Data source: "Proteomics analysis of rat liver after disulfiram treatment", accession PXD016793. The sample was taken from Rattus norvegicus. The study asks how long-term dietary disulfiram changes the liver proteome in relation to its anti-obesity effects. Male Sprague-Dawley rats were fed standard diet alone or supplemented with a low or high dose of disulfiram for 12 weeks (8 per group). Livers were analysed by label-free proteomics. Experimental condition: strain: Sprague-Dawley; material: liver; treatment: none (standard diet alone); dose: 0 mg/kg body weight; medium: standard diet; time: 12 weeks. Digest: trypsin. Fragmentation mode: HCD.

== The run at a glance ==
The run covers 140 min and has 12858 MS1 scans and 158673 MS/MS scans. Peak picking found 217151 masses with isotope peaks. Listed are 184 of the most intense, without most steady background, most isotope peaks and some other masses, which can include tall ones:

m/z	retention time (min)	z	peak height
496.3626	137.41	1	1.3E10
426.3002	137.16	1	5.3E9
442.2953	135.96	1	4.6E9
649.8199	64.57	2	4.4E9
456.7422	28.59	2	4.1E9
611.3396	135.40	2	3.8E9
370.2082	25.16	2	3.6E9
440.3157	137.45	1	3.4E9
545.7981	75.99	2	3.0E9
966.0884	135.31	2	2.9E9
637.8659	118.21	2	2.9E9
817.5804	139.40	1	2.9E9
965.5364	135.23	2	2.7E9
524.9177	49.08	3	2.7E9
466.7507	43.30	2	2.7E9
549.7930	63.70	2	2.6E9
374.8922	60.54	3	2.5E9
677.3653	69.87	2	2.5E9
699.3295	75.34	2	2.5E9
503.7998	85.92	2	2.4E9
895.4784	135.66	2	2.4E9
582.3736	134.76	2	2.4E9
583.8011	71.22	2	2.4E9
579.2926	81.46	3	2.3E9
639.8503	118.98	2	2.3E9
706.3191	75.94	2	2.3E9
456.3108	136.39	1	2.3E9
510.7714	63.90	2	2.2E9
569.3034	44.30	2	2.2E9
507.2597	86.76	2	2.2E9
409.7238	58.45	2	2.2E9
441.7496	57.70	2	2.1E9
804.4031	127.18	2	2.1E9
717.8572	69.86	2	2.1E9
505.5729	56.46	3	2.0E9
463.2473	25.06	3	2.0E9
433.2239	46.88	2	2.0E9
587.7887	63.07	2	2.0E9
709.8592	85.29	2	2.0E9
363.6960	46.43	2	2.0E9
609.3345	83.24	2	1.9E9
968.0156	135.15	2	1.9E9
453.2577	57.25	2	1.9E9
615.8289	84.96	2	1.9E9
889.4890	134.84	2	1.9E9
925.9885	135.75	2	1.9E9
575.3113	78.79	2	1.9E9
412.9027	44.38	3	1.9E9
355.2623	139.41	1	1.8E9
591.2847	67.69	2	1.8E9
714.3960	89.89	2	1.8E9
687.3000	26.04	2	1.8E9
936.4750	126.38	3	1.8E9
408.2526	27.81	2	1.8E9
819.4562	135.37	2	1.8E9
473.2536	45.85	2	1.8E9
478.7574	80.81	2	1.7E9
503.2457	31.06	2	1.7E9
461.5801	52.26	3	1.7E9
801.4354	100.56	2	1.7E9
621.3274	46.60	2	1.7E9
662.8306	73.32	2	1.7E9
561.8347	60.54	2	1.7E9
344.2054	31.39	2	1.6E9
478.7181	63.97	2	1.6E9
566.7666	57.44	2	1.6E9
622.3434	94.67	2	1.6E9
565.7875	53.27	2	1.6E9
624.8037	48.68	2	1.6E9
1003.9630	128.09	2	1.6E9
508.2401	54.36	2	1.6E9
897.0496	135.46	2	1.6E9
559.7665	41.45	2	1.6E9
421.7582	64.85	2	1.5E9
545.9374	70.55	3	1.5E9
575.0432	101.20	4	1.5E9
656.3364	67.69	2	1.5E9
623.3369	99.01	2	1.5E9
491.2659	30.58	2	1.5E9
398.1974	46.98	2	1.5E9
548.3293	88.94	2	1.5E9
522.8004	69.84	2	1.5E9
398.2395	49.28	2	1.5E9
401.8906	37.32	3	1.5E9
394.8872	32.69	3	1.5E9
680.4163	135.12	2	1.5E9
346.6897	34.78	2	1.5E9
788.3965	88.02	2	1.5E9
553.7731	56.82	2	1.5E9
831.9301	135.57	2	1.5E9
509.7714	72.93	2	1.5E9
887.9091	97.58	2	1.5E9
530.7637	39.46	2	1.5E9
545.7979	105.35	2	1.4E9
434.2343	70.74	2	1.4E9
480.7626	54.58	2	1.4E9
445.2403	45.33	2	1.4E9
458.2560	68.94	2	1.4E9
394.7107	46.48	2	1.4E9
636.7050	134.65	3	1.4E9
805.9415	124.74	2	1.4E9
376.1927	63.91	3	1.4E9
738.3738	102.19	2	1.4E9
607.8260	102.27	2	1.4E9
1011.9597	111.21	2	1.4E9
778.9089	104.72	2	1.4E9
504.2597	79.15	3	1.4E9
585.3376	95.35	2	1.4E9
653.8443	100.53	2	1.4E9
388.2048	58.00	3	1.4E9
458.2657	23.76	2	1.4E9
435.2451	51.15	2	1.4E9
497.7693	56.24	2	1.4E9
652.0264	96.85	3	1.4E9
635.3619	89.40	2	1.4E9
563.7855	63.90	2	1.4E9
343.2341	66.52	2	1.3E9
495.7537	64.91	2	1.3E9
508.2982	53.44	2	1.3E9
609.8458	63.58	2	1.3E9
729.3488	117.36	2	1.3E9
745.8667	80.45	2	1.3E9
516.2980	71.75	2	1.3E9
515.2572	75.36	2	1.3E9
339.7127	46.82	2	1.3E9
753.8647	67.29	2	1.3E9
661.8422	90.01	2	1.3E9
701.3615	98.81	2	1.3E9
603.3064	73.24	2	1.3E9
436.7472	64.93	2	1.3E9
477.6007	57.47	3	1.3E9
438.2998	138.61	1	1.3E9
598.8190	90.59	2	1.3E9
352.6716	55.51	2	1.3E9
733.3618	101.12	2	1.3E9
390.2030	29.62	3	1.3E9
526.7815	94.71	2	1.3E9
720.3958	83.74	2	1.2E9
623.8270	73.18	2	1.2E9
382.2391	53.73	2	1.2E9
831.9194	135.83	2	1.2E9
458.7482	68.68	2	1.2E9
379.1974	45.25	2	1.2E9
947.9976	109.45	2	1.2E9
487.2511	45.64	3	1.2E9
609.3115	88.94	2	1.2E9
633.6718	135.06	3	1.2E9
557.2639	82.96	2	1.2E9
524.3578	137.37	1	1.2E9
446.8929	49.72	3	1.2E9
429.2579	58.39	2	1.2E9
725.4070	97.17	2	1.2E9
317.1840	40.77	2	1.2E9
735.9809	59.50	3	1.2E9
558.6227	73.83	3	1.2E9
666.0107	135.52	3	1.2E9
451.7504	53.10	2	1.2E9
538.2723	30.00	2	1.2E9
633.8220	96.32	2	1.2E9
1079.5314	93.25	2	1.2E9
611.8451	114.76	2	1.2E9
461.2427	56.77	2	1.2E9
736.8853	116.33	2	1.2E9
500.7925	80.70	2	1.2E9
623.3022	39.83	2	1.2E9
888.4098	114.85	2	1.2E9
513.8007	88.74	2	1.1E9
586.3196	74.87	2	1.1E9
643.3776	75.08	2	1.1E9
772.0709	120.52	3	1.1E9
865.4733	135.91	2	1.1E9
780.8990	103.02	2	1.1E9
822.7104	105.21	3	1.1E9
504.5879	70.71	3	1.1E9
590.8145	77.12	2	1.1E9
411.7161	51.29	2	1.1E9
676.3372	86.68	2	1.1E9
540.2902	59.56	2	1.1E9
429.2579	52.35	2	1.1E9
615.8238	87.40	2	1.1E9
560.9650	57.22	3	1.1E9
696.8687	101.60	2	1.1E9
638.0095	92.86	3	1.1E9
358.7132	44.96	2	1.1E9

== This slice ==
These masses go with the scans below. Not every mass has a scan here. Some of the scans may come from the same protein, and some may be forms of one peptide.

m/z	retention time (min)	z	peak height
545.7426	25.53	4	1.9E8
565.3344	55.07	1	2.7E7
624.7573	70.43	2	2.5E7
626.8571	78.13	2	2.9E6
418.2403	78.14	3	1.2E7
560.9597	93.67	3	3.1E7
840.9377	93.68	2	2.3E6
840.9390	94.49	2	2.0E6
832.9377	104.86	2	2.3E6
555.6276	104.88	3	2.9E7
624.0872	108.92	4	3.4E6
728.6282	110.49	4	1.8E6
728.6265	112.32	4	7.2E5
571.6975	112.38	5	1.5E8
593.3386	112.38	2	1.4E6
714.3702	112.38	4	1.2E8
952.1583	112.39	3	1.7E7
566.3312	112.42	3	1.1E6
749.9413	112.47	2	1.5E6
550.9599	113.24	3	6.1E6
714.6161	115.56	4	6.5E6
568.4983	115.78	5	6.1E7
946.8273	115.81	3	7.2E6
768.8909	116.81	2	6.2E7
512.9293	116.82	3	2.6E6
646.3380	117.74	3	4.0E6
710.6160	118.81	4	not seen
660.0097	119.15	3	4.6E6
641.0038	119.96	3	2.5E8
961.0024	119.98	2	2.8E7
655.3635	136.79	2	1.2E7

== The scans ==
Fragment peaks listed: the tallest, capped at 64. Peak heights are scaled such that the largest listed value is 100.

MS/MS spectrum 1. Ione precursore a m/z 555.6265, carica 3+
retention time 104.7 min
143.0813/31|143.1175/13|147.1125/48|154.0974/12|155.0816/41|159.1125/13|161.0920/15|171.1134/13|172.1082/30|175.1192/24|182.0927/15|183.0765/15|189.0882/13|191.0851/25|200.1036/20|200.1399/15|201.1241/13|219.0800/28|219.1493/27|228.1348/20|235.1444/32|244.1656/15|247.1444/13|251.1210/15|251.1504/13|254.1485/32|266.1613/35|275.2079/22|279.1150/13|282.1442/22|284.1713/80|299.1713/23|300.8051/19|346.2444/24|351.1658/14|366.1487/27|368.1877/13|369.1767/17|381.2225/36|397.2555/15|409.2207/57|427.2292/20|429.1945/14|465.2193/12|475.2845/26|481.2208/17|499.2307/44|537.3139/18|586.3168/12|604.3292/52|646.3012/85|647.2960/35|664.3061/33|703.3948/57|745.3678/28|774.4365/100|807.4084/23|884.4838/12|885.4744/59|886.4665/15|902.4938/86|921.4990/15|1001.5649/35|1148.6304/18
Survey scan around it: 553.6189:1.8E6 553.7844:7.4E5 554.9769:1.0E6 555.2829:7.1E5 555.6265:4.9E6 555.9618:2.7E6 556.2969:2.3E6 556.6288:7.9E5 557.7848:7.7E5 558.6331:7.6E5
Hits:
#1 QAVSMFVQAVEEAKK - almost certain
Peak identities: 147.1125 [y1]; 275.2079 [y2]; 346.2444 [y3]; 475.2845 [y4]; 604.3292 [y5]; 703.3948 [y6]; 774.4365 [y7]; 902.4938 [y8]; 1001.5649 [y9]; 1148.6304 [y10]; 200.1036 [b2]; 299.1713 [b3]; 664.3061 [b6]; 586.3168 [y5-H2O]; 884.4838 [y8-H2O]; 885.4744 [y8-NH3]; 182.0927 [b2-H2O]; 183.0765 [b2-NH3]; 282.1442 [b3-NH3]; 368.1877 [b4-H2O]; 369.1767 [b4-NH3]; 499.2307 [b5-H2O]; 646.3012 [b6-H2O]; 745.3678 [b7-H2O]; 172.1082 [a2]; 143.1175 [internal-AV-CO]; 171.1134 [internal-AV]; 191.0851 [internal-SM-CO]; 200.1399 [internal-AK]; 219.0800 [internal-SM]; 219.1493 [internal-FV-CO]; 228.1348 [internal-VQ]; 247.1444 [internal-FV]; 251.1210 [internal-MF-CO]; 279.1150 [internal-MF]; 366.1487 [internal-SMF]; 429.1945 [internal-AVEE]; 465.2193 [internal-VSMF]

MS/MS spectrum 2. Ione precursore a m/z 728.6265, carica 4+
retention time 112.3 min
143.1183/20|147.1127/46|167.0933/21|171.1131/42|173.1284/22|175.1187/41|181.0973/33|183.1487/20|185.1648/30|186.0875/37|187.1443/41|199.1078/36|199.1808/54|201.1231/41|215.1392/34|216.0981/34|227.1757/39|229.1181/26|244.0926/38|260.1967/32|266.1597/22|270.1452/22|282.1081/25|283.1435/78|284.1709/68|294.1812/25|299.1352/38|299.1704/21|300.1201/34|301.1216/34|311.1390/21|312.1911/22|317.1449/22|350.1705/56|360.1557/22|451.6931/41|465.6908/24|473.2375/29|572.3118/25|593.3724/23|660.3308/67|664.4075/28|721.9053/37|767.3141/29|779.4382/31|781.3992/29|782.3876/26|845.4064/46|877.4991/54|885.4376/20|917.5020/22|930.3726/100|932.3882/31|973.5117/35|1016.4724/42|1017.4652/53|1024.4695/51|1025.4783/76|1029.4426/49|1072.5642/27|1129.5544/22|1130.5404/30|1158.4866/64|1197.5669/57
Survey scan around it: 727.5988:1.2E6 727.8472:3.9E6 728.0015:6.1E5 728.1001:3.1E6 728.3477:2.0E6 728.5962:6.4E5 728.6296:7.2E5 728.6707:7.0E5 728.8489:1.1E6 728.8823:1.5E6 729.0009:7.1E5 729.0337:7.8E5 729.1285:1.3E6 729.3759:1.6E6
Hits:
#1 VM[Oxidation]DHPGNYVEPTIVTGLVH[Carbamidomethyl]DAPIVHK - less likely
#2 VMDHP[Oxidation]GNYVEPTIVTGLVH[Carbamidomethyl]DAPIVHK - less likely
Peak identities (first sequence): 147.1127 [y1]; 284.1709 [y2]; 593.3724 [y5]; 664.4075 [y6]; 779.4382 [y7]; 973.5117 [y8]; 721.9053 [y13++]; 877.4991 [y16++]; 767.3141 [b7]; 930.3726 [b8]; 465.6908 [b8++]; 1029.4426 [b9]; 1158.4866 [b10]; 266.1597 [y2-H2O]; 294.1812 [internal-PTI-H2O]; 312.1911 [internal-PTI]

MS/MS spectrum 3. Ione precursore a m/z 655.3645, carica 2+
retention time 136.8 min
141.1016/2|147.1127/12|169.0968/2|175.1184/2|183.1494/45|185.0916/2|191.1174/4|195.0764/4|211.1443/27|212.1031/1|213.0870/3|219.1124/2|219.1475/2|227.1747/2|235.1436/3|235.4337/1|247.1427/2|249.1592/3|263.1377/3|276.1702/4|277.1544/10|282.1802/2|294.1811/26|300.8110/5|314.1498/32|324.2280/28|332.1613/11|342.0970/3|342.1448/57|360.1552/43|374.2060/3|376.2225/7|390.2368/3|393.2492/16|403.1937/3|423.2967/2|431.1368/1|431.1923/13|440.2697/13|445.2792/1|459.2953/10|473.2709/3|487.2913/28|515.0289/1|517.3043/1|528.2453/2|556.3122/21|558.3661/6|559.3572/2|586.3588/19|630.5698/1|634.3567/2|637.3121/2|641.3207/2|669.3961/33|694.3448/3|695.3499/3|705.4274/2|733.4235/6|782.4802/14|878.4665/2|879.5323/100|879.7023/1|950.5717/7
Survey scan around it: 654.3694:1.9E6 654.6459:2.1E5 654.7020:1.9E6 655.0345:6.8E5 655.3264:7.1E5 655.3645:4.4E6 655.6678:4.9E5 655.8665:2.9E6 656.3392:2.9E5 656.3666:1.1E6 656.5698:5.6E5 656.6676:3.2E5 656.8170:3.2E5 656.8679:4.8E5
Hits:
#1 [Glu->pyro-Glu]-ETFAPILYVFK - more likely than not
Peak identities: 147.1127 [y1]; 294.1811 [y2]; 393.2492 [y3]; 556.3122 [y4]; 669.3961 [y5]; 782.4802 [y6]; 879.5323 [y7]; 440.2697 [y7++]; 950.5717 [y8]; 213.0870 [b2]; 360.1552 [b3]; 431.1923 [b4]; 528.2453 [b5]; 276.1702 [y2-H2O]; 277.1544 [y2-NH3]; 376.2225 [y3-NH3]; 195.0764 [b2-H2O]; 342.1448 [b3-H2O]; 185.0916 [a2]; 332.1613 [a3]; 141.1016 [internal-AP-CO]; 169.0968 [internal-AP]; 183.1494 [internal-PI-CO]; 191.1174 [internal-FA-CO]; 211.1443 [internal-PI]; 219.1124 [internal-FA]; 219.1475 [internal-VF-CO]; 227.1747 [internal-IL]; 235.1436 [internal-YV-CO]; 247.1427 [internal-VF]; 263.1377 [internal-YV]; 282.1802 [internal-API]; 324.2280 [internal-PIL]; 390.2368 [internal-ILY]; 487.2913 [internal-PILY]; 586.3588 [internal-PILYV]; 733.4235 [internal-PILYVF]

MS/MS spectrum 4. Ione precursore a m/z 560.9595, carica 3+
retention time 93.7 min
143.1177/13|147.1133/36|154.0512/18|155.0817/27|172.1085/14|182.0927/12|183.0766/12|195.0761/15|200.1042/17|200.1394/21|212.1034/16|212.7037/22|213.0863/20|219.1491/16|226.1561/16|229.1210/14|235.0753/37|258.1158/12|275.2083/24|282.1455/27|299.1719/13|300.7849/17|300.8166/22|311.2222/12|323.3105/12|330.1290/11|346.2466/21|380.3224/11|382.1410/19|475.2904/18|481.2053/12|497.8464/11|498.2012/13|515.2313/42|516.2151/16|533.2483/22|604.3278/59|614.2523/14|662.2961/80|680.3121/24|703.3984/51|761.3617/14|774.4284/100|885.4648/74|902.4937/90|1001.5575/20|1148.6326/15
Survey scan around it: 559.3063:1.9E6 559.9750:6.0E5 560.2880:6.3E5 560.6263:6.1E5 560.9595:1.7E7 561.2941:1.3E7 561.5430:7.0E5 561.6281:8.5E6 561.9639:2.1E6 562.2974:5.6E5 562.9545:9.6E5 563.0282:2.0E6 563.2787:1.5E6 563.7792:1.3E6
Relative to scan 1, this peptide measures about 16.00 Da heavier. The peaks in common include that scan's y3, y4, y5, y6, y7, y8, y9 and y10. Shifted by that mass: scan 1's b6 to 680.3121.
Hits:
#1 QAVSM[Oxidation]FVQAVEEAKK - almost certain
Peak identities: 147.1133 [y1]; 275.2083 [y2]; 346.2466 [y3]; 475.2904 [y4]; 604.3278 [y5]; 703.3984 [y6]; 774.4284 [y7]; 902.4937 [y8]; 1001.5575 [y9]; 1148.6326 [y10]; 200.1042 [b2]; 299.1719 [b3]; 533.2483 [b5]; 680.3121 [b6]; 885.4648 [y8-NH3]; 182.0927 [b2-H2O]; 183.0766 [b2-NH3]; 282.1455 [b3-NH3]; 515.2313 [b5-H2O]; 516.2151 [b5-NH3]; 662.2961 [b6-H2O]; 761.3617 [b7-H2O]; 172.1085 [a2]; 200.1394 [internal-AK]; 229.1210 [internal-VE]; 235.0753 [internal-SM[Oxidation]]; 330.1290 [internal-EEA]; 382.1410 [internal-SM[Oxidation]F]

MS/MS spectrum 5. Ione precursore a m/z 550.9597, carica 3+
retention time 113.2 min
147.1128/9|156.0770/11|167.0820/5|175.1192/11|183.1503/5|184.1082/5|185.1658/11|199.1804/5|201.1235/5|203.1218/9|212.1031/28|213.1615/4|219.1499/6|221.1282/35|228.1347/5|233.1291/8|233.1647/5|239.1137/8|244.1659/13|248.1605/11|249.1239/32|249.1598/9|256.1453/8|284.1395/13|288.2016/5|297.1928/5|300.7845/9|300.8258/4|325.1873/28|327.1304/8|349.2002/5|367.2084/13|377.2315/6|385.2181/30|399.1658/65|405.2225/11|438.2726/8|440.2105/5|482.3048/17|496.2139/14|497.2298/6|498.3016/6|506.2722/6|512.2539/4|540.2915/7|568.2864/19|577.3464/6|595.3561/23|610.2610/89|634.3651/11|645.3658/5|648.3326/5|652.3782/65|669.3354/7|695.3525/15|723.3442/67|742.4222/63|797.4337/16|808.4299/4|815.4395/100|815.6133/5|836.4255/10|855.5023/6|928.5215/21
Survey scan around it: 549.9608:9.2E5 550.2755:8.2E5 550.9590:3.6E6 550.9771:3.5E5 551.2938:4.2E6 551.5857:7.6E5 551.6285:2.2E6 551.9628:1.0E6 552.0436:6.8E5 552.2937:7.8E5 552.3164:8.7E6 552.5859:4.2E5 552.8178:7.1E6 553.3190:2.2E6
Hits:
#1 PWDPNILYGPLHTK - almost certain
Peak identities: 147.1128 [y1]; 248.1605 [y2]; 385.2181 [y3]; 498.3016 [y4]; 595.3561 [y5]; 652.3782 [y6]; 815.4395 [y7]; 928.5215 [y8]; 284.1395 [b2]; 399.1658 [b3]; 496.2139 [b4]; 610.2610 [b5]; 723.3442 [b6]; 836.4255 [b7]; 367.2084 [y3-H2O]; 184.1082 [y3-H2O++]; 577.3464 [y5-H2O]; 634.3651 [y6-H2O]; 797.4337 [y7-H2O]; 256.1453 [a2]; 695.3525 [a6]; 808.4299 [a7]; 212.1031 [internal-PN]; 228.1347 [internal-NI]; 239.1137 [internal-HT]; 325.1873 [internal-PNI]; 327.1304 [internal-DPN]; 405.2225 [internal-GPLH]; 438.2726 [internal-PNIL]; 440.2105 [internal-DPNI]

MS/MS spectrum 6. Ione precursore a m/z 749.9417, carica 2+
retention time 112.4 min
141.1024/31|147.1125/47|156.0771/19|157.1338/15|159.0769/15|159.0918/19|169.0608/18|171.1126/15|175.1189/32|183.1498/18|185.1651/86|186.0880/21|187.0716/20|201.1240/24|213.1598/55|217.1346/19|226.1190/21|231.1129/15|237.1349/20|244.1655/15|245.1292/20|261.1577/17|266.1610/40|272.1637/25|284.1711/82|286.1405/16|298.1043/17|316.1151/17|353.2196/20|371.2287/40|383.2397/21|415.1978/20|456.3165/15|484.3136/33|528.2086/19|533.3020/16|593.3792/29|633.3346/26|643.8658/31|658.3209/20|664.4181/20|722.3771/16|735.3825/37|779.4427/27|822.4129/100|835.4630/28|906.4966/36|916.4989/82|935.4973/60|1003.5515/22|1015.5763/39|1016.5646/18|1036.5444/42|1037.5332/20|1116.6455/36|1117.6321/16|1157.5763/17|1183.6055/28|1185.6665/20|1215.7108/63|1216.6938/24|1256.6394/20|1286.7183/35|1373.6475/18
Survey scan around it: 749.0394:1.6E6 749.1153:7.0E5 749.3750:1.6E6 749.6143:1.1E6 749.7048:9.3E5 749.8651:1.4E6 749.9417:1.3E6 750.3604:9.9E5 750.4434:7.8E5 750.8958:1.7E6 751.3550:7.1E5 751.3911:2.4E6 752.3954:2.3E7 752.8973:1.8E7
Hits:
#1 IVTGLVHDAPIVHK - almost certain
Peak identities: 147.1125 [y1]; 284.1711 [y2]; 383.2397 [y3]; 593.3792 [y5]; 664.4181 [y6]; 779.4427 [y7]; 916.4989 [y8]; 1015.5763 [y9]; 1185.6665 [y11]; 1286.7183 [y12]; 643.8658 [y12++]; 213.1598 [b2]; 371.2287 [b4]; 484.3136 [b5]; 835.4630 [b8]; 906.4966 [b9]; 1003.5515 [b10]; 1116.6455 [b11]; 1215.7108 [b12]; 266.1610 [y2-H2O]; 353.2196 [b4-H2O]; 185.1651 [a2]; 456.3165 [a5]; 159.0769 [internal-TG]; 171.1126 [internal-GL]; 187.0716 [internal-DA]; 201.1240 [internal-VT]; 237.1349 [internal-VH]

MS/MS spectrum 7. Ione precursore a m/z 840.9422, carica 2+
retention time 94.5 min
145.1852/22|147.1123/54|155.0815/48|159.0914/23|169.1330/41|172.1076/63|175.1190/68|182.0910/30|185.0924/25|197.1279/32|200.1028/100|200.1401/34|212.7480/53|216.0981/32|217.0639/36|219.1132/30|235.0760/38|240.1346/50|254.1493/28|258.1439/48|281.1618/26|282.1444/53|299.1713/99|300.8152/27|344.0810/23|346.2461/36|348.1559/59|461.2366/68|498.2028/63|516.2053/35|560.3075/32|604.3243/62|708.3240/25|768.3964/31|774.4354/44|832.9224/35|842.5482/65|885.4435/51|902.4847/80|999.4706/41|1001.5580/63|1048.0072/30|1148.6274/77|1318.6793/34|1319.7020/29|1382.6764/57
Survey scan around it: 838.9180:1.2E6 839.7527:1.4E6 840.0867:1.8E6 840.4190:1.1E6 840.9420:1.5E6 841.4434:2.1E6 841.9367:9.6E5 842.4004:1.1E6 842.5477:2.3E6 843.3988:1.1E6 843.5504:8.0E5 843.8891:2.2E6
Same neutral mass as scan 4, in a different charge state. Recurring here: that scan's b3, y1, y3, y5, y7, y8, y9 and y10.
Hits:
#1 QAVSM[Oxidation]FVQAVEEAKK - highly likely
Peak identities: 147.1123 [y1]; 346.2461 [y3]; 604.3243 [y5]; 774.4354 [y7]; 902.4847 [y8]; 1001.5580 [y9]; 1148.6274 [y10]; 1382.6764 [y12]; 200.1028 [b2]; 299.1713 [b3]; 768.3964 [y14-NH3++]; 182.0910 [b2-H2O]; 281.1618 [b3-H2O]; 282.1444 [b3-NH3]; 516.2053 [b5-NH3]; 172.1076 [a2]; 200.1401 [internal-AK]; 217.0639 [internal-SM[Oxidation]-H2O]; 235.0760 [internal-SM[Oxidation]]; 240.1346 [internal-AVS-H2O]; 258.1439 [internal-AVS]

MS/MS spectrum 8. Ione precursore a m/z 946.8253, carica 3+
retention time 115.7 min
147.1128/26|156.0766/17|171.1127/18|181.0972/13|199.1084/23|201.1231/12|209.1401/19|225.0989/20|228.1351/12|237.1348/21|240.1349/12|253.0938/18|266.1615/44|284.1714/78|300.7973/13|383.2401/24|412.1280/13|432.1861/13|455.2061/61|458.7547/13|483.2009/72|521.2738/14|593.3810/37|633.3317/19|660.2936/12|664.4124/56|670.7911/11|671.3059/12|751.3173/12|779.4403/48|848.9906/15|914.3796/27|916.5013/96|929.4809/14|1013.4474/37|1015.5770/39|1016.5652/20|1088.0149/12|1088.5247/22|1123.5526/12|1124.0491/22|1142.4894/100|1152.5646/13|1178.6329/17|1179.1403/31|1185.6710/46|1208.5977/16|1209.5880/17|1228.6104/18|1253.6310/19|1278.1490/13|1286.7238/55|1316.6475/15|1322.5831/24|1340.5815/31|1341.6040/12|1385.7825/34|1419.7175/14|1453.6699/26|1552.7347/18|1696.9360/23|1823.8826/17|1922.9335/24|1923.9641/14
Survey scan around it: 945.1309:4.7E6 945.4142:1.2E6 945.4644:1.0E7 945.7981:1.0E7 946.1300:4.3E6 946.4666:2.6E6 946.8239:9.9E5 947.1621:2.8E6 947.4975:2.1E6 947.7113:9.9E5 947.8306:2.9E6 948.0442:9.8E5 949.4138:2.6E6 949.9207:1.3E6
Relative to scan 6, the neutral mass is about 1339.59 Da heavier. Recurring here: scan 6's y3, y5, y6, y7, y8, y9, y11 and y12. Moved by the same mass: scan 6's b2 to 1552.7347 (b14 here), b5 to 1823.8826 (b17 here).
Hits:
#1 VMDHPGNYVEPTIVTGLVHDAPIVHK - almost certain
Peak identities: 147.1128 [y1]; 284.1714 [y2]; 383.2401 [y3]; 593.3810 [y5]; 664.4124 [y6]; 779.4403 [y7]; 916.5013 [y8]; 458.7547 [y8++]; 1015.5770 [y9]; 1185.6710 [y11]; 1286.7238 [y12]; 1385.7825 [y13]; 848.9906 [y16++]; 1178.6329 [y22++]; 483.2009 [b4]; 751.3173 [b7]; 914.3796 [b8]; 1013.4474 [b9]; 1142.4894 [b10]; 1340.5815 [b12]; 670.7911 [b12++]; 1453.6699 [b13]; 1552.7347 [b14]; 1823.8826 [b17]; 1922.9335 [b18]; 1088.0149 [b20++]; 1123.5526 [b21++]; 1228.6104 [b23++]; 1278.1490 [b24++]; 266.1615 [y2-H2O]; 1322.5831 [b12-H2O]; 455.2061 [a4]; 171.1127 [internal-GL]; 181.0972 [internal-PT-H2O]; 199.1084 [internal-PT]; 201.1231 [internal-VT]; 209.1401 [internal-VH-CO]; 225.0989 [internal-DH-CO]; 237.1348 [internal-VH]; 253.0938 [internal-DH]; 432.1861 [internal-PGNY]; 660.2936 [internal-PGNYVE]; 1088.5247 [b20++ iso1]; 1124.0491 [b21++ iso1]; 1179.1403 [y22++ iso1]

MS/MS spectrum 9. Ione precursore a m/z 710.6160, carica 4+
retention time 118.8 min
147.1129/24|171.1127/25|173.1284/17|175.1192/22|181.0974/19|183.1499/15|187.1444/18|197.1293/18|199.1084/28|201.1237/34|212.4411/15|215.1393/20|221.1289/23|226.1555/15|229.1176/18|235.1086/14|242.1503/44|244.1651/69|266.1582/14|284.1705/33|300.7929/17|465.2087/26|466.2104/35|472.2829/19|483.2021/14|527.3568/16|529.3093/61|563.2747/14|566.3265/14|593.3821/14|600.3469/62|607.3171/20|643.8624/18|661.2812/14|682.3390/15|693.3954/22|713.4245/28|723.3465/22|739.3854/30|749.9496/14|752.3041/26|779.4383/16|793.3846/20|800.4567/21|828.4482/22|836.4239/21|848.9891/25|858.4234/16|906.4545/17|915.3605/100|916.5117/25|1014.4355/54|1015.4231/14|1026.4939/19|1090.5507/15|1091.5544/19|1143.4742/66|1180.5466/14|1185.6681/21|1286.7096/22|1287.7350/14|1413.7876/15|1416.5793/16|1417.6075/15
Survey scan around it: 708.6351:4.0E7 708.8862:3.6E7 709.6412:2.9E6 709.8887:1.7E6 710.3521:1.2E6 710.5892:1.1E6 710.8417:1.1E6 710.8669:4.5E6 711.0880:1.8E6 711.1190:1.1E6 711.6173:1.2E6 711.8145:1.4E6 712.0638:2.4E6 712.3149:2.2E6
Compared with scan 8, the neutral mass is about 0.98 Da heavier. The peaks in common include scan 8's y1, y2, y5, y7, y8, y11, y12 and y16++. Moved by the same mass: scan 8's b7 to 752.3041, b8 to 915.3605, b9 to 1014.4355, b10 to 1143.4742.
Hits:
#1 VMDHPGN[Deamidated]YVEPTIVTGLVHDAPIVHK - highly likely
Peak identities: 147.1129 [y1]; 284.1705 [y2]; 593.3821 [y5]; 779.4383 [y7]; 916.5117 [y8]; 1185.6681 [y11]; 1286.7096 [y12]; 643.8624 [y12++]; 693.3954 [y13++]; 749.9496 [y14++]; 800.4567 [y15++]; 848.9891 [y16++]; 566.3265 [y16+++]; 483.2021 [b4]; 752.3041 [b7]; 915.3605 [b8]; 1014.4355 [b9]; 1143.4742 [b10]; 266.1582 [y2-H2O]; 661.2812 [internal-PGN[Deamidated]YVE]

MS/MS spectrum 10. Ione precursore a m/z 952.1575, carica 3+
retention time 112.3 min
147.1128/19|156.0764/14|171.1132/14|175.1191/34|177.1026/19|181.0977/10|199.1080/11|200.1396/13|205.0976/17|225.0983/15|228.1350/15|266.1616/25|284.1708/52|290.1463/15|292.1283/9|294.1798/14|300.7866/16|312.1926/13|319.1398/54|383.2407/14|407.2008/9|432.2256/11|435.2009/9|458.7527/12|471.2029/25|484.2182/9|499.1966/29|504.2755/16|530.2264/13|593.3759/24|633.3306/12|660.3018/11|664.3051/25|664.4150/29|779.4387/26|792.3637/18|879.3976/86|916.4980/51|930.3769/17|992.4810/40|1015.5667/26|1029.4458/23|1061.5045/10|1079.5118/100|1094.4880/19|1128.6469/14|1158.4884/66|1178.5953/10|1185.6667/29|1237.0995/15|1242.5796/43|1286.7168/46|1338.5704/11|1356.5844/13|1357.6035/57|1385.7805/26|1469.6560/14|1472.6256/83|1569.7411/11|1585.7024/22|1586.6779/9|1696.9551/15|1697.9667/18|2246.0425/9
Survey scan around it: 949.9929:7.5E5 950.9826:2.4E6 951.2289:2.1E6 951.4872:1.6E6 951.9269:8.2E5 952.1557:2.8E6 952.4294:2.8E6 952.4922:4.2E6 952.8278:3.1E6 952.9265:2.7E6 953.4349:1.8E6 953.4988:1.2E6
Relative to scan 8, this peptide measures about 16.00 Da heavier. Recurring here: scan 8's y6, y7, y8, y8++, y9, y11, y12 and y13. Moved by the same mass: scan 8's b4 to 499.1966, b8 to 930.3769, b9 to 1029.4458, b10 to 1158.4884, b12 to 1356.5844.
Hits:
#1 VM[Oxidation]DHPGNYVEPTIVTGLVHDAPIVHK - almost certain
Peak identities: 147.1128 [y1]; 284.1708 [y2]; 383.2407 [y3]; 593.3759 [y5]; 664.4150 [y6]; 779.4387 [y7]; 916.4980 [y8]; 458.7527 [y8++]; 1015.5667 [y9]; 1128.6469 [y10]; 1185.6667 [y11]; 1286.7168 [y12]; 1385.7805 [y13]; 1696.9551 [y16]; 499.1966 [b4]; 930.3769 [b8]; 1029.4458 [b9]; 1158.4884 [b10]; 1356.5844 [b12]; 1469.6560 [b13]; 266.1616 [y2-H2O]; 435.2009 [b4-CH4SO]; 1094.4880 [b10-CH4SO]; 1338.5704 [b12-H2O]; 471.2029 [a4]; 294.1798 [internal-PTI-H2O]; 312.1926 [internal-PTI]; 660.3018 [internal-PGNYVE]; 1697.9667 [y16 iso1]
Apparently also in the isolation window: GFNLDDYSLSQC[Carbamidomethyl]TLDR (2+), giving 175.1191 [y1]; 205.0976 [b2]; 290.1463 [y2]; 319.1398 [b3]; 432.2256 [b4]; 504.2755 [y4]; 664.3051 [y5]; 792.3637 [y6]; 879.3976 [y7]; 992.4810 [y8]; 1079.5118 [y9]; 1242.5796 [y10]; 1357.6035 [y11]; 1472.6256 [y12]

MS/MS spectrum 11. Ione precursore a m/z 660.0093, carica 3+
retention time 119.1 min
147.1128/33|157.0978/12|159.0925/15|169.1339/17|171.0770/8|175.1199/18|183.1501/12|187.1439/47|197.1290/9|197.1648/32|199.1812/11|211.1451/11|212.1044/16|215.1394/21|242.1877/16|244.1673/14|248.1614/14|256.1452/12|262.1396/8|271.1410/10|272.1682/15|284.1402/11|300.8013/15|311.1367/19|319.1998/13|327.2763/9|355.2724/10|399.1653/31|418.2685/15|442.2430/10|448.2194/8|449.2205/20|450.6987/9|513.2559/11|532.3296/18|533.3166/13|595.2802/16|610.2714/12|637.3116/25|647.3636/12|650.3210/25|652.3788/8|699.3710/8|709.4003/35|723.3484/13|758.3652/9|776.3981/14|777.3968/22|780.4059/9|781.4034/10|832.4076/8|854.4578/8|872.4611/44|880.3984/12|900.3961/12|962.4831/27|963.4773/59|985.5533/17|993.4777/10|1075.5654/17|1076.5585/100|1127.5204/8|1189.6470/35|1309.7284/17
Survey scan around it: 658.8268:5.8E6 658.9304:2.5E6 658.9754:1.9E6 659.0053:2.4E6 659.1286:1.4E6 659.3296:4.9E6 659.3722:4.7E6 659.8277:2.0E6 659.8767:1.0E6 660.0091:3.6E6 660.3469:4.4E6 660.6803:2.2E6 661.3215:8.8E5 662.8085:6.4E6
Hits:
#1 VGNPWDPNILYGPLH[Carbamidomethyl]TK - highly likely
Peak identities: 147.1128 [y1]; 248.1614 [y2]; 442.2430 [y3]; 652.3788 [y5]; 709.4003 [y6]; 872.4611 [y7]; 985.5533 [y8]; 1309.7284 [y11]; 854.4578 [y14++]; 157.0978 [b2]; 271.1410 [b3]; 880.3984 [b8]; 993.4777 [b9]; 399.1653 [internal-PWD]; 723.3484 [internal-PWDPNI]; 159.0925 [imm. W]

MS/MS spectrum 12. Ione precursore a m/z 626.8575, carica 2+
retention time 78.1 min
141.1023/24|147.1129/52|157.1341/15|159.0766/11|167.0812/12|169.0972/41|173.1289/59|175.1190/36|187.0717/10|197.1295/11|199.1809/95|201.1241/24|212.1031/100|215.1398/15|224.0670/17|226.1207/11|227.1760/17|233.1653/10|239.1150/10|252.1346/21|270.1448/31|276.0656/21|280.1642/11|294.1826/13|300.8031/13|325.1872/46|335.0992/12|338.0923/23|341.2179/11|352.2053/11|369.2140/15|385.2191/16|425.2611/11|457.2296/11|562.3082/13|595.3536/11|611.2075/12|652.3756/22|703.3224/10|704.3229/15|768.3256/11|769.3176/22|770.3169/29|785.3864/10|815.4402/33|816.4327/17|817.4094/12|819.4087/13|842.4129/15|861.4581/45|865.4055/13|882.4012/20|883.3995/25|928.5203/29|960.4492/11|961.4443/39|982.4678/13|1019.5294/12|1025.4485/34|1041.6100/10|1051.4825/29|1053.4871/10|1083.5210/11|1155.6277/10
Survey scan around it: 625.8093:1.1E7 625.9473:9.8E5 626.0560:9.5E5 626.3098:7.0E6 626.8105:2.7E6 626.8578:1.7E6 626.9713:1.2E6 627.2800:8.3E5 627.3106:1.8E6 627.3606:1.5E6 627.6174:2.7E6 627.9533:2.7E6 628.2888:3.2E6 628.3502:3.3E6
Against scan 5, the neutral mass is about 398.16 Da lighter. The peaks in common include that scan's y1, y3, y5, y6, y7 and y8. Shifted by that mass: scan 5's b5 to 212.1031 (b2 here), b6 to 325.1872 (b3 here).
Hits:
#1 PNILYGPLHTK - almost certain
Peak identities: 147.1129 [y1]; 385.2191 [y3]; 595.3536 [y5]; 652.3756 [y6]; 815.4402 [y7]; 928.5203 [y8]; 1041.6100 [y9]; 212.1031 [b2]; 325.1872 [b3]; 341.2179 [internal-NIL]

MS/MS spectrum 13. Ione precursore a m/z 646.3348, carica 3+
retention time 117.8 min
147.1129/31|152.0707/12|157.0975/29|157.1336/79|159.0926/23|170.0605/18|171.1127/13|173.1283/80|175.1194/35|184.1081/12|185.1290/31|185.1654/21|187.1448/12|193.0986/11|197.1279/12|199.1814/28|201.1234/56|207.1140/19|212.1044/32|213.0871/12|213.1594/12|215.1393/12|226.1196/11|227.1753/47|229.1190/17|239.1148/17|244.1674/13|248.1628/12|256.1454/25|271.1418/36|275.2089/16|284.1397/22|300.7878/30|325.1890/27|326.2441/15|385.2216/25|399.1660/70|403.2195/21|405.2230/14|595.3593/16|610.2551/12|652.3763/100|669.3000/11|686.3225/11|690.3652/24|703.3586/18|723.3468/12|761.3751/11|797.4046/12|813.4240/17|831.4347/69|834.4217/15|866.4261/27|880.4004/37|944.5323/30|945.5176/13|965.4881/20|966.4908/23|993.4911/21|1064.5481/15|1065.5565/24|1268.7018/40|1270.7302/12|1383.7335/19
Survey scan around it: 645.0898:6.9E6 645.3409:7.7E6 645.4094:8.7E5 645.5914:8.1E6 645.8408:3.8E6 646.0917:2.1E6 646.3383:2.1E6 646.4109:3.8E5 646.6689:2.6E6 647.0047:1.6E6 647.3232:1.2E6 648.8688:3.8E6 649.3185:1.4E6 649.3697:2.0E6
Hits: unassigned

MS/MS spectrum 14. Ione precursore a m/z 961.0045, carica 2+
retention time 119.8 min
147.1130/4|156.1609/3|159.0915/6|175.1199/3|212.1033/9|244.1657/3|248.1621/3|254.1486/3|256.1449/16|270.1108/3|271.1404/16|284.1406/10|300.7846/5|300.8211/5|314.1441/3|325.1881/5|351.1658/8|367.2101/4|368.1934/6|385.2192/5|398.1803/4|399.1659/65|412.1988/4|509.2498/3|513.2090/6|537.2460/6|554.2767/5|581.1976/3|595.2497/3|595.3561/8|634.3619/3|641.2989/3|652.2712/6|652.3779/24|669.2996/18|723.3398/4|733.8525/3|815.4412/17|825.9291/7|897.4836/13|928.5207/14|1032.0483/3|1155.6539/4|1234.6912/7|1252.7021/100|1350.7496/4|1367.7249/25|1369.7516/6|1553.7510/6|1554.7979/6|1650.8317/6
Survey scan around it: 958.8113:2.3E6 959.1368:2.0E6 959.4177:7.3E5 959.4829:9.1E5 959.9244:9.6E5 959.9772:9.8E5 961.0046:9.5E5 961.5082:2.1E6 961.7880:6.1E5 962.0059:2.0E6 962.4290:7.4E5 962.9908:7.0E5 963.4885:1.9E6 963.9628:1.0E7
Compared with scan 11, the neutral mass is about 57.01 Da lighter. The peaks in common include scan 11's b3, y1 and y2. Shifted by that mass: that scan's y5 to 595.3561, y6 to 652.3779, y7 to 815.4412, y8 to 928.5207, y11 to 1252.7021.
Hits:
#1 VGNPWDPNILYGPLHTK - almost certain
Peak identities: 147.1130 [y1]; 248.1621 [y2]; 385.2192 [y3]; 595.3561 [y5]; 652.3779 [y6]; 815.4412 [y7]; 928.5207 [y8]; 1155.6539 [y10]; 1252.7021 [y11]; 1367.7249 [y12]; 825.9291 [y14++]; 271.1404 [b3]; 368.1934 [b4]; 554.2767 [b5]; 669.2996 [b6]; 367.2101 [y3-H2O]; 634.3619 [y6-H2O]; 1234.6912 [y11-H2O]; 351.1658 [b4-NH3]; 537.2460 [b5-NH3]; 652.2712 [b6-NH3]; 212.1033 [internal-NP]; 256.1449 [internal-PW-CO]; 284.1406 [internal-PW]; 325.1881 [internal-PNI]; 398.1803 [internal-NPW]; 399.1659 [internal-PWD]; 513.2090 [internal-NPWD]; 159.0915 [imm. W]

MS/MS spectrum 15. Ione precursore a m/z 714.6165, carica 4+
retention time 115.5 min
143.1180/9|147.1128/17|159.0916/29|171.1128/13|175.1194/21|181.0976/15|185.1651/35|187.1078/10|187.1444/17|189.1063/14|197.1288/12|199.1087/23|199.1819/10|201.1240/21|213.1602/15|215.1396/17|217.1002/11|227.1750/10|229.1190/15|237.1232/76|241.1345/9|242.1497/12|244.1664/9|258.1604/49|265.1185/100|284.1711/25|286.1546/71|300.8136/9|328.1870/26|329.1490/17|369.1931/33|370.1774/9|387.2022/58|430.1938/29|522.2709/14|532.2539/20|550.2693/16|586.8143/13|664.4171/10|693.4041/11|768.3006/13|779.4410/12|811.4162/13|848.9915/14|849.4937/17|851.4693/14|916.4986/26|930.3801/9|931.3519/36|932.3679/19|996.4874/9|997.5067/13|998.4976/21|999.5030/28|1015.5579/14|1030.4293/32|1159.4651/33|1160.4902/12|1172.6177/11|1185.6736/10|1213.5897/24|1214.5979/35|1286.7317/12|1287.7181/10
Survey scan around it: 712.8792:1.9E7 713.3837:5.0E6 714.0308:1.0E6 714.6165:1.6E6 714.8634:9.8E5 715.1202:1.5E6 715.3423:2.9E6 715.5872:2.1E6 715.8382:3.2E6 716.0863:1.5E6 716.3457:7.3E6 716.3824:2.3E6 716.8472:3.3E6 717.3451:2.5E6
Against scan 10, the neutral mass is about 0.99 Da heavier. Recurring here: that scan's y1, y2, y6, y7, y8, y9, y11 and y12. Shifted by that mass: that scan's b8 to 931.3519, b9 to 1030.4293, b10 to 1159.4651.
Hits:
#1 VM[Oxidation]DHPGN[Deamidated]YVEPTIVTGLVHDAPIVHK - about even
#2 VMDHP[Oxidation]GN[Deamidated]YVEPTIVTGLVHDAPIVHK - less likely
Peak identities (first sequence): 147.1128 [y1]; 284.1711 [y2]; 664.4171 [y6]; 779.4410 [y7]; 916.4986 [y8]; 1015.5579 [y9]; 1185.6736 [y11]; 1286.7317 [y12]; 693.4041 [y13++]; 848.9915 [y16++]; 768.3006 [b7]; 931.3519 [b8]; 1030.4293 [b9]; 1159.4651 [b10]; 532.2539 [b5-CH4SO]; 849.4937 [y16++ iso1]

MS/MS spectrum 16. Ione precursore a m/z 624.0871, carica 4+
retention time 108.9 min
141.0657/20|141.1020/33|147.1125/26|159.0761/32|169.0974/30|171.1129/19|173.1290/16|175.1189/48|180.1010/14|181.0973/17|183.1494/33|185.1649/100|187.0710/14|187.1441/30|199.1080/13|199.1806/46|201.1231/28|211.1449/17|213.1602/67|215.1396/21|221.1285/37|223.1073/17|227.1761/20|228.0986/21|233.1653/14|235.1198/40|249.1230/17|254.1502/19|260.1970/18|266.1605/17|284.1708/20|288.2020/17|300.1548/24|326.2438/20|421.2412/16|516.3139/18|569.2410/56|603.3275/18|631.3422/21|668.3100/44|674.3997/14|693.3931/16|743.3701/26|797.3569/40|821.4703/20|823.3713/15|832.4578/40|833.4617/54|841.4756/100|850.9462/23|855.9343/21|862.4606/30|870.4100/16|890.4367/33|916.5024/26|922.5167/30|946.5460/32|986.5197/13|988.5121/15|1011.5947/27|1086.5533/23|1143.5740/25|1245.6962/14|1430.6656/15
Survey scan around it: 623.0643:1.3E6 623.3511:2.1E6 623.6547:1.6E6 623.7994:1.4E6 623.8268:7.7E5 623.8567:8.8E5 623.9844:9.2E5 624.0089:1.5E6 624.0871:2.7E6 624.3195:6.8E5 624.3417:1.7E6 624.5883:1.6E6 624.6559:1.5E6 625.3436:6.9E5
Compared with scan 8, this peptide measures about 345.13 Da lighter. Shared peaks include scan 8's y1, y2 and y8. Shifted by that mass: scan 8's b8 to 569.2410 (b5 here), b9 to 668.3100 (b6 here), b10 to 797.3569 (b7 here).
Hits:
#1 HPGNYVEPTIVTGLVHDAPIVHK - highly likely
Peak identities: 147.1125 [y1]; 284.1708 [y2]; 916.5024 [y8]; 693.3931 [y13++]; 235.1198 [b2]; 569.2410 [b5]; 668.3100 [b6]; 797.3569 [b7]; 266.1605 [y2-H2O]

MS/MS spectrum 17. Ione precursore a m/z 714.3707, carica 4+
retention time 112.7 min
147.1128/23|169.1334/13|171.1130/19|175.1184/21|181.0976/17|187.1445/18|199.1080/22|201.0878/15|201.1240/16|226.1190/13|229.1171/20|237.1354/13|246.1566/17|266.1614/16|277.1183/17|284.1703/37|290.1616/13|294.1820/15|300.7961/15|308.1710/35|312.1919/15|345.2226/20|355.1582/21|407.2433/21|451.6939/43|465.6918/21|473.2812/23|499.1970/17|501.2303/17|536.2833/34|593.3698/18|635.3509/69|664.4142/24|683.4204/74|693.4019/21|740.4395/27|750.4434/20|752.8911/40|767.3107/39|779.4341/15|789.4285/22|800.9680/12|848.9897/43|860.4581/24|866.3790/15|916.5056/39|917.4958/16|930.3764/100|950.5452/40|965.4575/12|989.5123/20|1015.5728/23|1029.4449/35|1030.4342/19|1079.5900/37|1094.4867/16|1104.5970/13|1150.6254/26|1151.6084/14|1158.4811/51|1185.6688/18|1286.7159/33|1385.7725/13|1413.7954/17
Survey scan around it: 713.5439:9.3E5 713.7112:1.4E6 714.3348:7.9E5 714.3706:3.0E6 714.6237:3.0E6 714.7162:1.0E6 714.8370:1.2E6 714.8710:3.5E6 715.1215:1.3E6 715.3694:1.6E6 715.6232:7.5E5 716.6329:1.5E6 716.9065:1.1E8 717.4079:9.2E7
The same neutral mass as scan 10, in a different charge state and at about the same time. Recurring here: that scan's y5, y6, y7, y8, y9, y11, y12 and y13.
Hits:
#1 VM[Oxidation]DHPGNYVEPTIVTGLVHDAPIVHK - almost certain
Peak identities: 147.1128 [y1]; 284.1703 [y2]; 593.3698 [y5]; 664.4142 [y6]; 779.4341 [y7]; 916.5056 [y8]; 1015.5728 [y9]; 1185.6688 [y11]; 1286.7159 [y12]; 1385.7725 [y13]; 693.4019 [y13++]; 848.9897 [y16++]; 499.1970 [b4]; 767.3107 [b7]; 930.3764 [b8]; 465.6918 [b8++]; 1029.4449 [b9]; 1158.4811 [b10]; 266.1614 [y2-H2O]; 635.3509 [y12-NH3++]; 866.3790 [b8-CH4SO]; 1094.4867 [b10-CH4SO]; 294.1820 [internal-PTI-H2O]; 312.1919 [internal-PTI]

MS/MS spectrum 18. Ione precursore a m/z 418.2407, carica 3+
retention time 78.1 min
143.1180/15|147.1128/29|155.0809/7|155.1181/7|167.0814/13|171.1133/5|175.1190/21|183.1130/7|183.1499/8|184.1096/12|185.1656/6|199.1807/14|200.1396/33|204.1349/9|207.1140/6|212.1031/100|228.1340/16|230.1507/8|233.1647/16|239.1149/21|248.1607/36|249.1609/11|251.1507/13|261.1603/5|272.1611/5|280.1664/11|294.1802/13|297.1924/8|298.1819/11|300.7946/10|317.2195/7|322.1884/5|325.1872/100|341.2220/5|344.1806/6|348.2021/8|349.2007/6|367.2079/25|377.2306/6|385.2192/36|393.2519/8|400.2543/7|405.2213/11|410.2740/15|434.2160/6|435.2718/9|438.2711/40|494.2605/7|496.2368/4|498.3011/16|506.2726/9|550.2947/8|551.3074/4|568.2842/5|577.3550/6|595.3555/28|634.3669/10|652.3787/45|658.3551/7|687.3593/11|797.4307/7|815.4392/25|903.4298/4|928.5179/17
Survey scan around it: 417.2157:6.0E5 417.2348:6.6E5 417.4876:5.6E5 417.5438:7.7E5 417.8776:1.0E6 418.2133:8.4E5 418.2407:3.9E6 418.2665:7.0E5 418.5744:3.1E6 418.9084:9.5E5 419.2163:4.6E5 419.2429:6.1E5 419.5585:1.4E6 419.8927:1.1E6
Same neutral mass as scan 12, in a different charge state and at about the same time. Recurring here: that scan's b2, b3, y1, y3, y5, y6, y7 and y8.
Hits:
#1 PNILYGPLHTK - almost certain
Peak identities: 147.1128 [y1]; 248.1607 [y2]; 385.2192 [y3]; 498.3011 [y4]; 595.3555 [y5]; 298.1819 [y5++]; 652.3787 [y6]; 815.4392 [y7]; 928.5179 [y8]; 212.1031 [b2]; 325.1872 [b3]; 438.2711 [b4]; 658.3551 [b6]; 230.1507 [y2-H2O]; 367.2079 [y3-H2O]; 634.3669 [y6-H2O]; 797.4307 [y7-H2O]; 184.1096 [a2]; 297.1924 [a3]; 410.2740 [a4]; 155.0809 [internal-GP]; 200.1396 [internal-NI-CO]; 228.1340 [internal-NI]; 239.1149 [internal-HT]; 251.1507 [internal-LH]; 348.2021 [internal-PLH]; 405.2213 [internal-GPLH]

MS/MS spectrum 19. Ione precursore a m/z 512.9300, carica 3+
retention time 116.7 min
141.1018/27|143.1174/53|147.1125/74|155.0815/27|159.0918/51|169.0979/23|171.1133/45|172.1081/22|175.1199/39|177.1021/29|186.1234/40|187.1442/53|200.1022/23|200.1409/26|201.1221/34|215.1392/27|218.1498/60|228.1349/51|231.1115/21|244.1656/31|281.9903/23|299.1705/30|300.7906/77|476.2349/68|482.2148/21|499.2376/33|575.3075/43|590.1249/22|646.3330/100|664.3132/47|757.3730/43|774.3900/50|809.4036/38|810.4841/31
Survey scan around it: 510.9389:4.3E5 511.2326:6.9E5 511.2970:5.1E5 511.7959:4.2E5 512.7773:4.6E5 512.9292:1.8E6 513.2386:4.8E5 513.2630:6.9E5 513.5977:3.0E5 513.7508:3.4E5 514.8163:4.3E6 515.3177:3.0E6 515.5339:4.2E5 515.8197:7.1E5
Relative to scan 1, the neutral mass is about 128.09 Da lighter. Recurring here: that scan's b2, b3, b6 and y1. Shifted by that mass: that scan's y3 to 218.1498 (y2 here), y5 to 476.2349 (y4 here), y6 to 575.3075 (y5 here), y7 to 646.3330 (y6 here), y8 to 774.3900 (y7 here).
Hits:
#1 QAVSMFVQAVEEAK - almost certain
Peak identities: 147.1125 [y1]; 218.1498 [y2]; 476.2349 [y4]; 575.3075 [y5]; 646.3330 [y6]; 774.3900 [y7]; 200.1022 [b2]; 299.1705 [b3]; 664.3132 [b6]; 200.1409 [y2-H2O]; 201.1221 [y2-NH3]; 757.3730 [y7-NH3]; 499.2376 [b5-H2O]; 172.1081 [a2]; 143.1174 [internal-AV-CO]; 171.1133 [internal-AV]; 228.1349 [internal-VQ]

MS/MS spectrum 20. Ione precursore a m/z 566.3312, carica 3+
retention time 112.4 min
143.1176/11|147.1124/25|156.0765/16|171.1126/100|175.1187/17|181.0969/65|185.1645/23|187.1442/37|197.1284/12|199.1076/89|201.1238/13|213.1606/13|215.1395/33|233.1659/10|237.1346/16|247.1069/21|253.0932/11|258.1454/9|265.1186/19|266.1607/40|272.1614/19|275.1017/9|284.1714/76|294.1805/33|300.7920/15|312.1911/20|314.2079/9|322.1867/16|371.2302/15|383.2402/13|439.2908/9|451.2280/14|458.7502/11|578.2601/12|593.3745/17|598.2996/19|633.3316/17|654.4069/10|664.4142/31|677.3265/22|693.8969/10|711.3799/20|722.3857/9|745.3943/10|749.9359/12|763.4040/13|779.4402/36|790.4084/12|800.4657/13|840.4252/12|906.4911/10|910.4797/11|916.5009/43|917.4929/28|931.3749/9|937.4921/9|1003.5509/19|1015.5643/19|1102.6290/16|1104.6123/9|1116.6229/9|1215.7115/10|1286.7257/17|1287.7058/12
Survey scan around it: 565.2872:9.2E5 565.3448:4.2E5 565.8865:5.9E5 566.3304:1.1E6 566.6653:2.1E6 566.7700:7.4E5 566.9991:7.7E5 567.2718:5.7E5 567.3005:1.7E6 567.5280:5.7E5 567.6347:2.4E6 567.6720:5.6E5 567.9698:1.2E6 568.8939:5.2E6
Relative to scan 6, the neutral mass is about 198.10 Da heavier. Shared peaks include that scan's y2, y3, y5, y6, y7, y8, y9 and y12. Moved by the same mass: that scan's b9 to 1104.6123 (b11 here).
Hits:
#1 PTIVTGLVHDAPIVHK - almost certain
Peak identities: 147.1124 [y1]; 284.1714 [y2]; 383.2402 [y3]; 593.3745 [y5]; 664.4142 [y6]; 779.4402 [y7]; 916.5009 [y8]; 458.7502 [y8++]; 1015.5643 [y9]; 1286.7257 [y12]; 749.9359 [y14++]; 800.4657 [y15++]; 199.1076 [b2]; 312.1911 [b3]; 1104.6123 [b11]; 266.1607 [y2-H2O]; 181.0969 [b2-H2O]; 294.1805 [b3-H2O]; 171.1126 [a2]; 185.1645 [internal-IV-CO]; 187.1442 [internal-TI-CO]; 197.1284 [internal-TI-H2O]; 201.1238 [internal-VT]; 213.1606 [internal-IV]; 215.1395 [internal-TI]; 237.1346 [internal-VH]; 253.0932 [internal-HD]; 258.1454 [internal-VTG]; 272.1614 [internal-TGL]; 314.2079 [internal-TIV]; 371.2302 [internal-IVTG]

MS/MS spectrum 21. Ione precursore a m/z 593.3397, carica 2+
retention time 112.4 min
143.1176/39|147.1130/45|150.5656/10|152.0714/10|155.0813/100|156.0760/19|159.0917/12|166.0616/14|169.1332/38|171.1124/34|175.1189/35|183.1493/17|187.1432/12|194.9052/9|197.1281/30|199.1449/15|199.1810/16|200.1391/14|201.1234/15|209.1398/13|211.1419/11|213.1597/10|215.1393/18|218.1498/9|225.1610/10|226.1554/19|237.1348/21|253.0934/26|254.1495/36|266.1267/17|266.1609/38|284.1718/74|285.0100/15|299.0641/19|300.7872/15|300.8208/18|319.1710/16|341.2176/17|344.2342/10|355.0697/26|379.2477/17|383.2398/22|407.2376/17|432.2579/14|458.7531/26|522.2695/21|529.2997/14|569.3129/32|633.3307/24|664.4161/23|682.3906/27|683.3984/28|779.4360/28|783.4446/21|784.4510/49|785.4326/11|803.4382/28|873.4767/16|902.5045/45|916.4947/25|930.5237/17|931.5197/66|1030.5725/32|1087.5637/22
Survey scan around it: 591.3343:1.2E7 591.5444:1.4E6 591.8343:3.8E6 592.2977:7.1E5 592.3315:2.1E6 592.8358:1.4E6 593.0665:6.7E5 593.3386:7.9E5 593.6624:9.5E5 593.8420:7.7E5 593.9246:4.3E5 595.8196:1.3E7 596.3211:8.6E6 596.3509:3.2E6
Relative to scan 6, this peptide measures about 313.20 Da lighter. The peaks in common include scan 6's y1, y2, y3, y6, y7 and y8. Moved by the same mass: scan 6's b5 to 171.1124 (b2 here), b8 to 522.2695 (b5 here), b11 to 803.4382 (b8 here), b12 to 902.5045 (b9 here).
Hits:
#1 GLVHDAPIVHK - almost certain
Peak identities: 147.1130 [y1]; 284.1718 [y2]; 383.2398 [y3]; 664.4161 [y6]; 779.4360 [y7]; 916.4947 [y8]; 458.7531 [y8++]; 171.1124 [b2]; 407.2376 [b4]; 522.2695 [b5]; 803.4382 [b8]; 902.5045 [b9]; 266.1609 [y2-H2O]; 785.4326 [b8-H2O]; 143.1176 [a2]; 379.2477 [a4]

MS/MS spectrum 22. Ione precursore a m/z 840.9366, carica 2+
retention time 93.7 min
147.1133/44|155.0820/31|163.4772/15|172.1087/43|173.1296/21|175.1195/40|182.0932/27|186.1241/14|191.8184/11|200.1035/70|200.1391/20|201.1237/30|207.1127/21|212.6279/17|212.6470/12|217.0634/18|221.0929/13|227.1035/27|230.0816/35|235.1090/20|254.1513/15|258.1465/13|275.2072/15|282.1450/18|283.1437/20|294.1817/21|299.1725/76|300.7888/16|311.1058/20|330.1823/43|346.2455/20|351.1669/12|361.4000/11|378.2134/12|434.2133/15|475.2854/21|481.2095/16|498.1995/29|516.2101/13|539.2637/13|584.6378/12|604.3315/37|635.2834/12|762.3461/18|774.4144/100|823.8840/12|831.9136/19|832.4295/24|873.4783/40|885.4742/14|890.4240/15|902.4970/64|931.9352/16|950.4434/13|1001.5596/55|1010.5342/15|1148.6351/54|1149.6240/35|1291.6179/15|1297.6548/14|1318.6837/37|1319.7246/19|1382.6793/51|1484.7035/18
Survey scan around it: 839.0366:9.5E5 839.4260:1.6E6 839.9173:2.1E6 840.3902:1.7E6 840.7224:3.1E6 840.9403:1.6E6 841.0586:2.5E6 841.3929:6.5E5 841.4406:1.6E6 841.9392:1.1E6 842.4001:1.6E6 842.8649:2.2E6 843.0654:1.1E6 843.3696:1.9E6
Same neutral mass as scan 4, at another charge and at about the same time. Recurring here: that scan's y1, y2, y3, y4, y5, y8, y9 and y10.
Hits:
#1 QAVSM[Oxidation]FVQAVEEAKK - almost certain
Peak identities: 147.1133 [y1]; 275.2072 [y2]; 346.2455 [y3]; 475.2854 [y4]; 604.3315 [y5]; 902.4970 [y8]; 1001.5596 [y9]; 1148.6351 [y10]; 200.1035 [b2]; 299.1725 [b3]; 885.4742 [y8-NH3]; 182.0932 [b2-H2O]; 282.1450 [b3-NH3]; 516.2101 [b5-NH3]; 762.3461 [b7-NH3]; 172.1087 [a2]; 832.4295 [p-NH3++]; 200.1391 [internal-AK]; 258.1465 [internal-AVS]; 481.2095 [internal-VSM[Oxidation]F]

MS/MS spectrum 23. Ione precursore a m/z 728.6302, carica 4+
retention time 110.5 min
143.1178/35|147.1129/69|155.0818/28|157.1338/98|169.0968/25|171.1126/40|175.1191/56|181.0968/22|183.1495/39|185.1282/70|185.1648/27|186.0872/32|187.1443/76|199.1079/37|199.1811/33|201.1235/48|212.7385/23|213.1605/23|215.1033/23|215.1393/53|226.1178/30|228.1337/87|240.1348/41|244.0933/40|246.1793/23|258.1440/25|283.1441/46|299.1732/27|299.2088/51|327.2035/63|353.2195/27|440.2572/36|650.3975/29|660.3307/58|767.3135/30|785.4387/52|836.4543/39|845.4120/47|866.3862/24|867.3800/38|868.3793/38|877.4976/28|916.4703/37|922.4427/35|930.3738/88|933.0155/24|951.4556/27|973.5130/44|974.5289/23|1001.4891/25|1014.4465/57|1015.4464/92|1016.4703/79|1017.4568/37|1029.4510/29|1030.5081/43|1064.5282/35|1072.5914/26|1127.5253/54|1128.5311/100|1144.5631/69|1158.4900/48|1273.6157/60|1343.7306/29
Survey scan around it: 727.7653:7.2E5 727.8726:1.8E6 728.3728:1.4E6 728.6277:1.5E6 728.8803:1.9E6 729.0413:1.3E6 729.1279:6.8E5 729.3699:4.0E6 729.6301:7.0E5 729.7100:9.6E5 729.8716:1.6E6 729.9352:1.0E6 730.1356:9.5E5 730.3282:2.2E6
Hits:
#1 VM[Oxidation]DHPGNYVEPTIVTGLVHDAPIVH[Carbamidomethyl]K - less likely
#2 VMDHP[Oxidation]GNYVEPTIVTGLVHDAPIVH[Carbamidomethyl]K - less likely
Peak identities (first sequence): 147.1129 [y1]; 440.2572 [y3]; 650.3975 [y5]; 836.4543 [y7]; 973.5130 [y8]; 1072.5914 [y9]; 1343.7306 [y12]; 877.4976 [y16++]; 767.3135 [b7]; 930.3738 [b8]; 1029.4510 [b9]; 1158.4900 [b10]; 933.0155 [y17-H2O++]

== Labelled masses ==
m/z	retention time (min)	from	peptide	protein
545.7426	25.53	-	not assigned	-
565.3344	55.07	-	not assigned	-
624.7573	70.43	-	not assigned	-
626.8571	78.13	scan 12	PNILYGPLHTK	Aldh7a1
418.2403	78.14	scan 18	PNILYGPLHTK	Aldh7a1
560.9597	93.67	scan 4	QAVSM[Oxidation]FVQAVEEAKK	Aldh7a1
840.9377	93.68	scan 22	QAVSM[Oxidation]FVQAVEEAKK	Aldh7a1
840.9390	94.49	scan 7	QAVSM[Oxidation]FVQAVEEAKK	Aldh7a1
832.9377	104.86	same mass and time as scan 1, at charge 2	QAVSMFVQAVEEAKK	Aldh7a1
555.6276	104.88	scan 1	QAVSMFVQAVEEAKK	Aldh7a1
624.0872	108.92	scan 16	HPGNYVEPTIVTGLVHDAPIVHK	Aldh7a1
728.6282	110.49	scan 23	VM[Oxidation]DHPGNYVEPTIVTGLVHDAPIVH[Carbamidomethyl]K (only a guess)	Aldh7a1, if the peptide is right
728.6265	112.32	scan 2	VM[Oxidation]DHPGNYVEPTIVTGLVH[Carbamidomethyl]DAPIVHK (only a guess)	Aldh7a1, if the peptide is right
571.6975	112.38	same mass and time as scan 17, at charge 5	VM[Oxidation]DHPGNYVEPTIVTGLVHDAPIVHK	Aldh7a1
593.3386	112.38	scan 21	GLVHDAPIVHK	Aldh7a1
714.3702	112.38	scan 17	VM[Oxidation]DHPGNYVEPTIVTGLVHDAPIVHK	Aldh7a1
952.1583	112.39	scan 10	VM[Oxidation]DHPGNYVEPTIVTGLVHDAPIVHK	Aldh7a1
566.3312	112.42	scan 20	PTIVTGLVHDAPIVHK	Aldh7a1
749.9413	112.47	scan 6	IVTGLVHDAPIVHK	Aldh7a1
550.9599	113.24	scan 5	PWDPNILYGPLHTK	Aldh7a1
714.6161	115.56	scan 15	VM[Oxidation]DHPGN[Deamidated]YVEPTIVTGLVHDAPIVHK (site uncertain)	Aldh7a1
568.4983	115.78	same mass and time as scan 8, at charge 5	VMDHPGNYVEPTIVTGLVHDAPIVHK	Aldh7a1
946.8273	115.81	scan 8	VMDHPGNYVEPTIVTGLVHDAPIVHK	Aldh7a1
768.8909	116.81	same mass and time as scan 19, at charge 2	QAVSMFVQAVEEAK	Aldh7a1
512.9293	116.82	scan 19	QAVSMFVQAVEEAK	Aldh7a1
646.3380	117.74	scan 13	not assigned	-
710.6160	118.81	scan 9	VMDHPGN[Deamidated]YVEPTIVTGLVHDAPIVHK	Aldh7a1
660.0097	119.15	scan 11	VGNPWDPNILYGPLH[Carbamidomethyl]TK	Aldh7a1
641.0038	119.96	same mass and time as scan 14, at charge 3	VGNPWDPNILYGPLHTK	Aldh7a1
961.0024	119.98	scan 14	VGNPWDPNILYGPLHTK	Aldh7a1
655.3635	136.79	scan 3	[Glu->pyro-Glu]-ETFAPILYVFK (uncertain)	Aldh7a1, if the peptide is right

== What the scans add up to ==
- Scans 1, 4, 5, 6, 7, 8, 9, 10, 11, 12, 14, 15, 16, 17, 18, 19, 20, 21 and 22: 10 peptides of Alpha-aminoadipic semialdehyde dehydrogenase (Aldh7a1, Q64057). These scans cover residues 359-390 and 401-426 of its 539 residues. Scans 2, 3 and 23 may belong here too.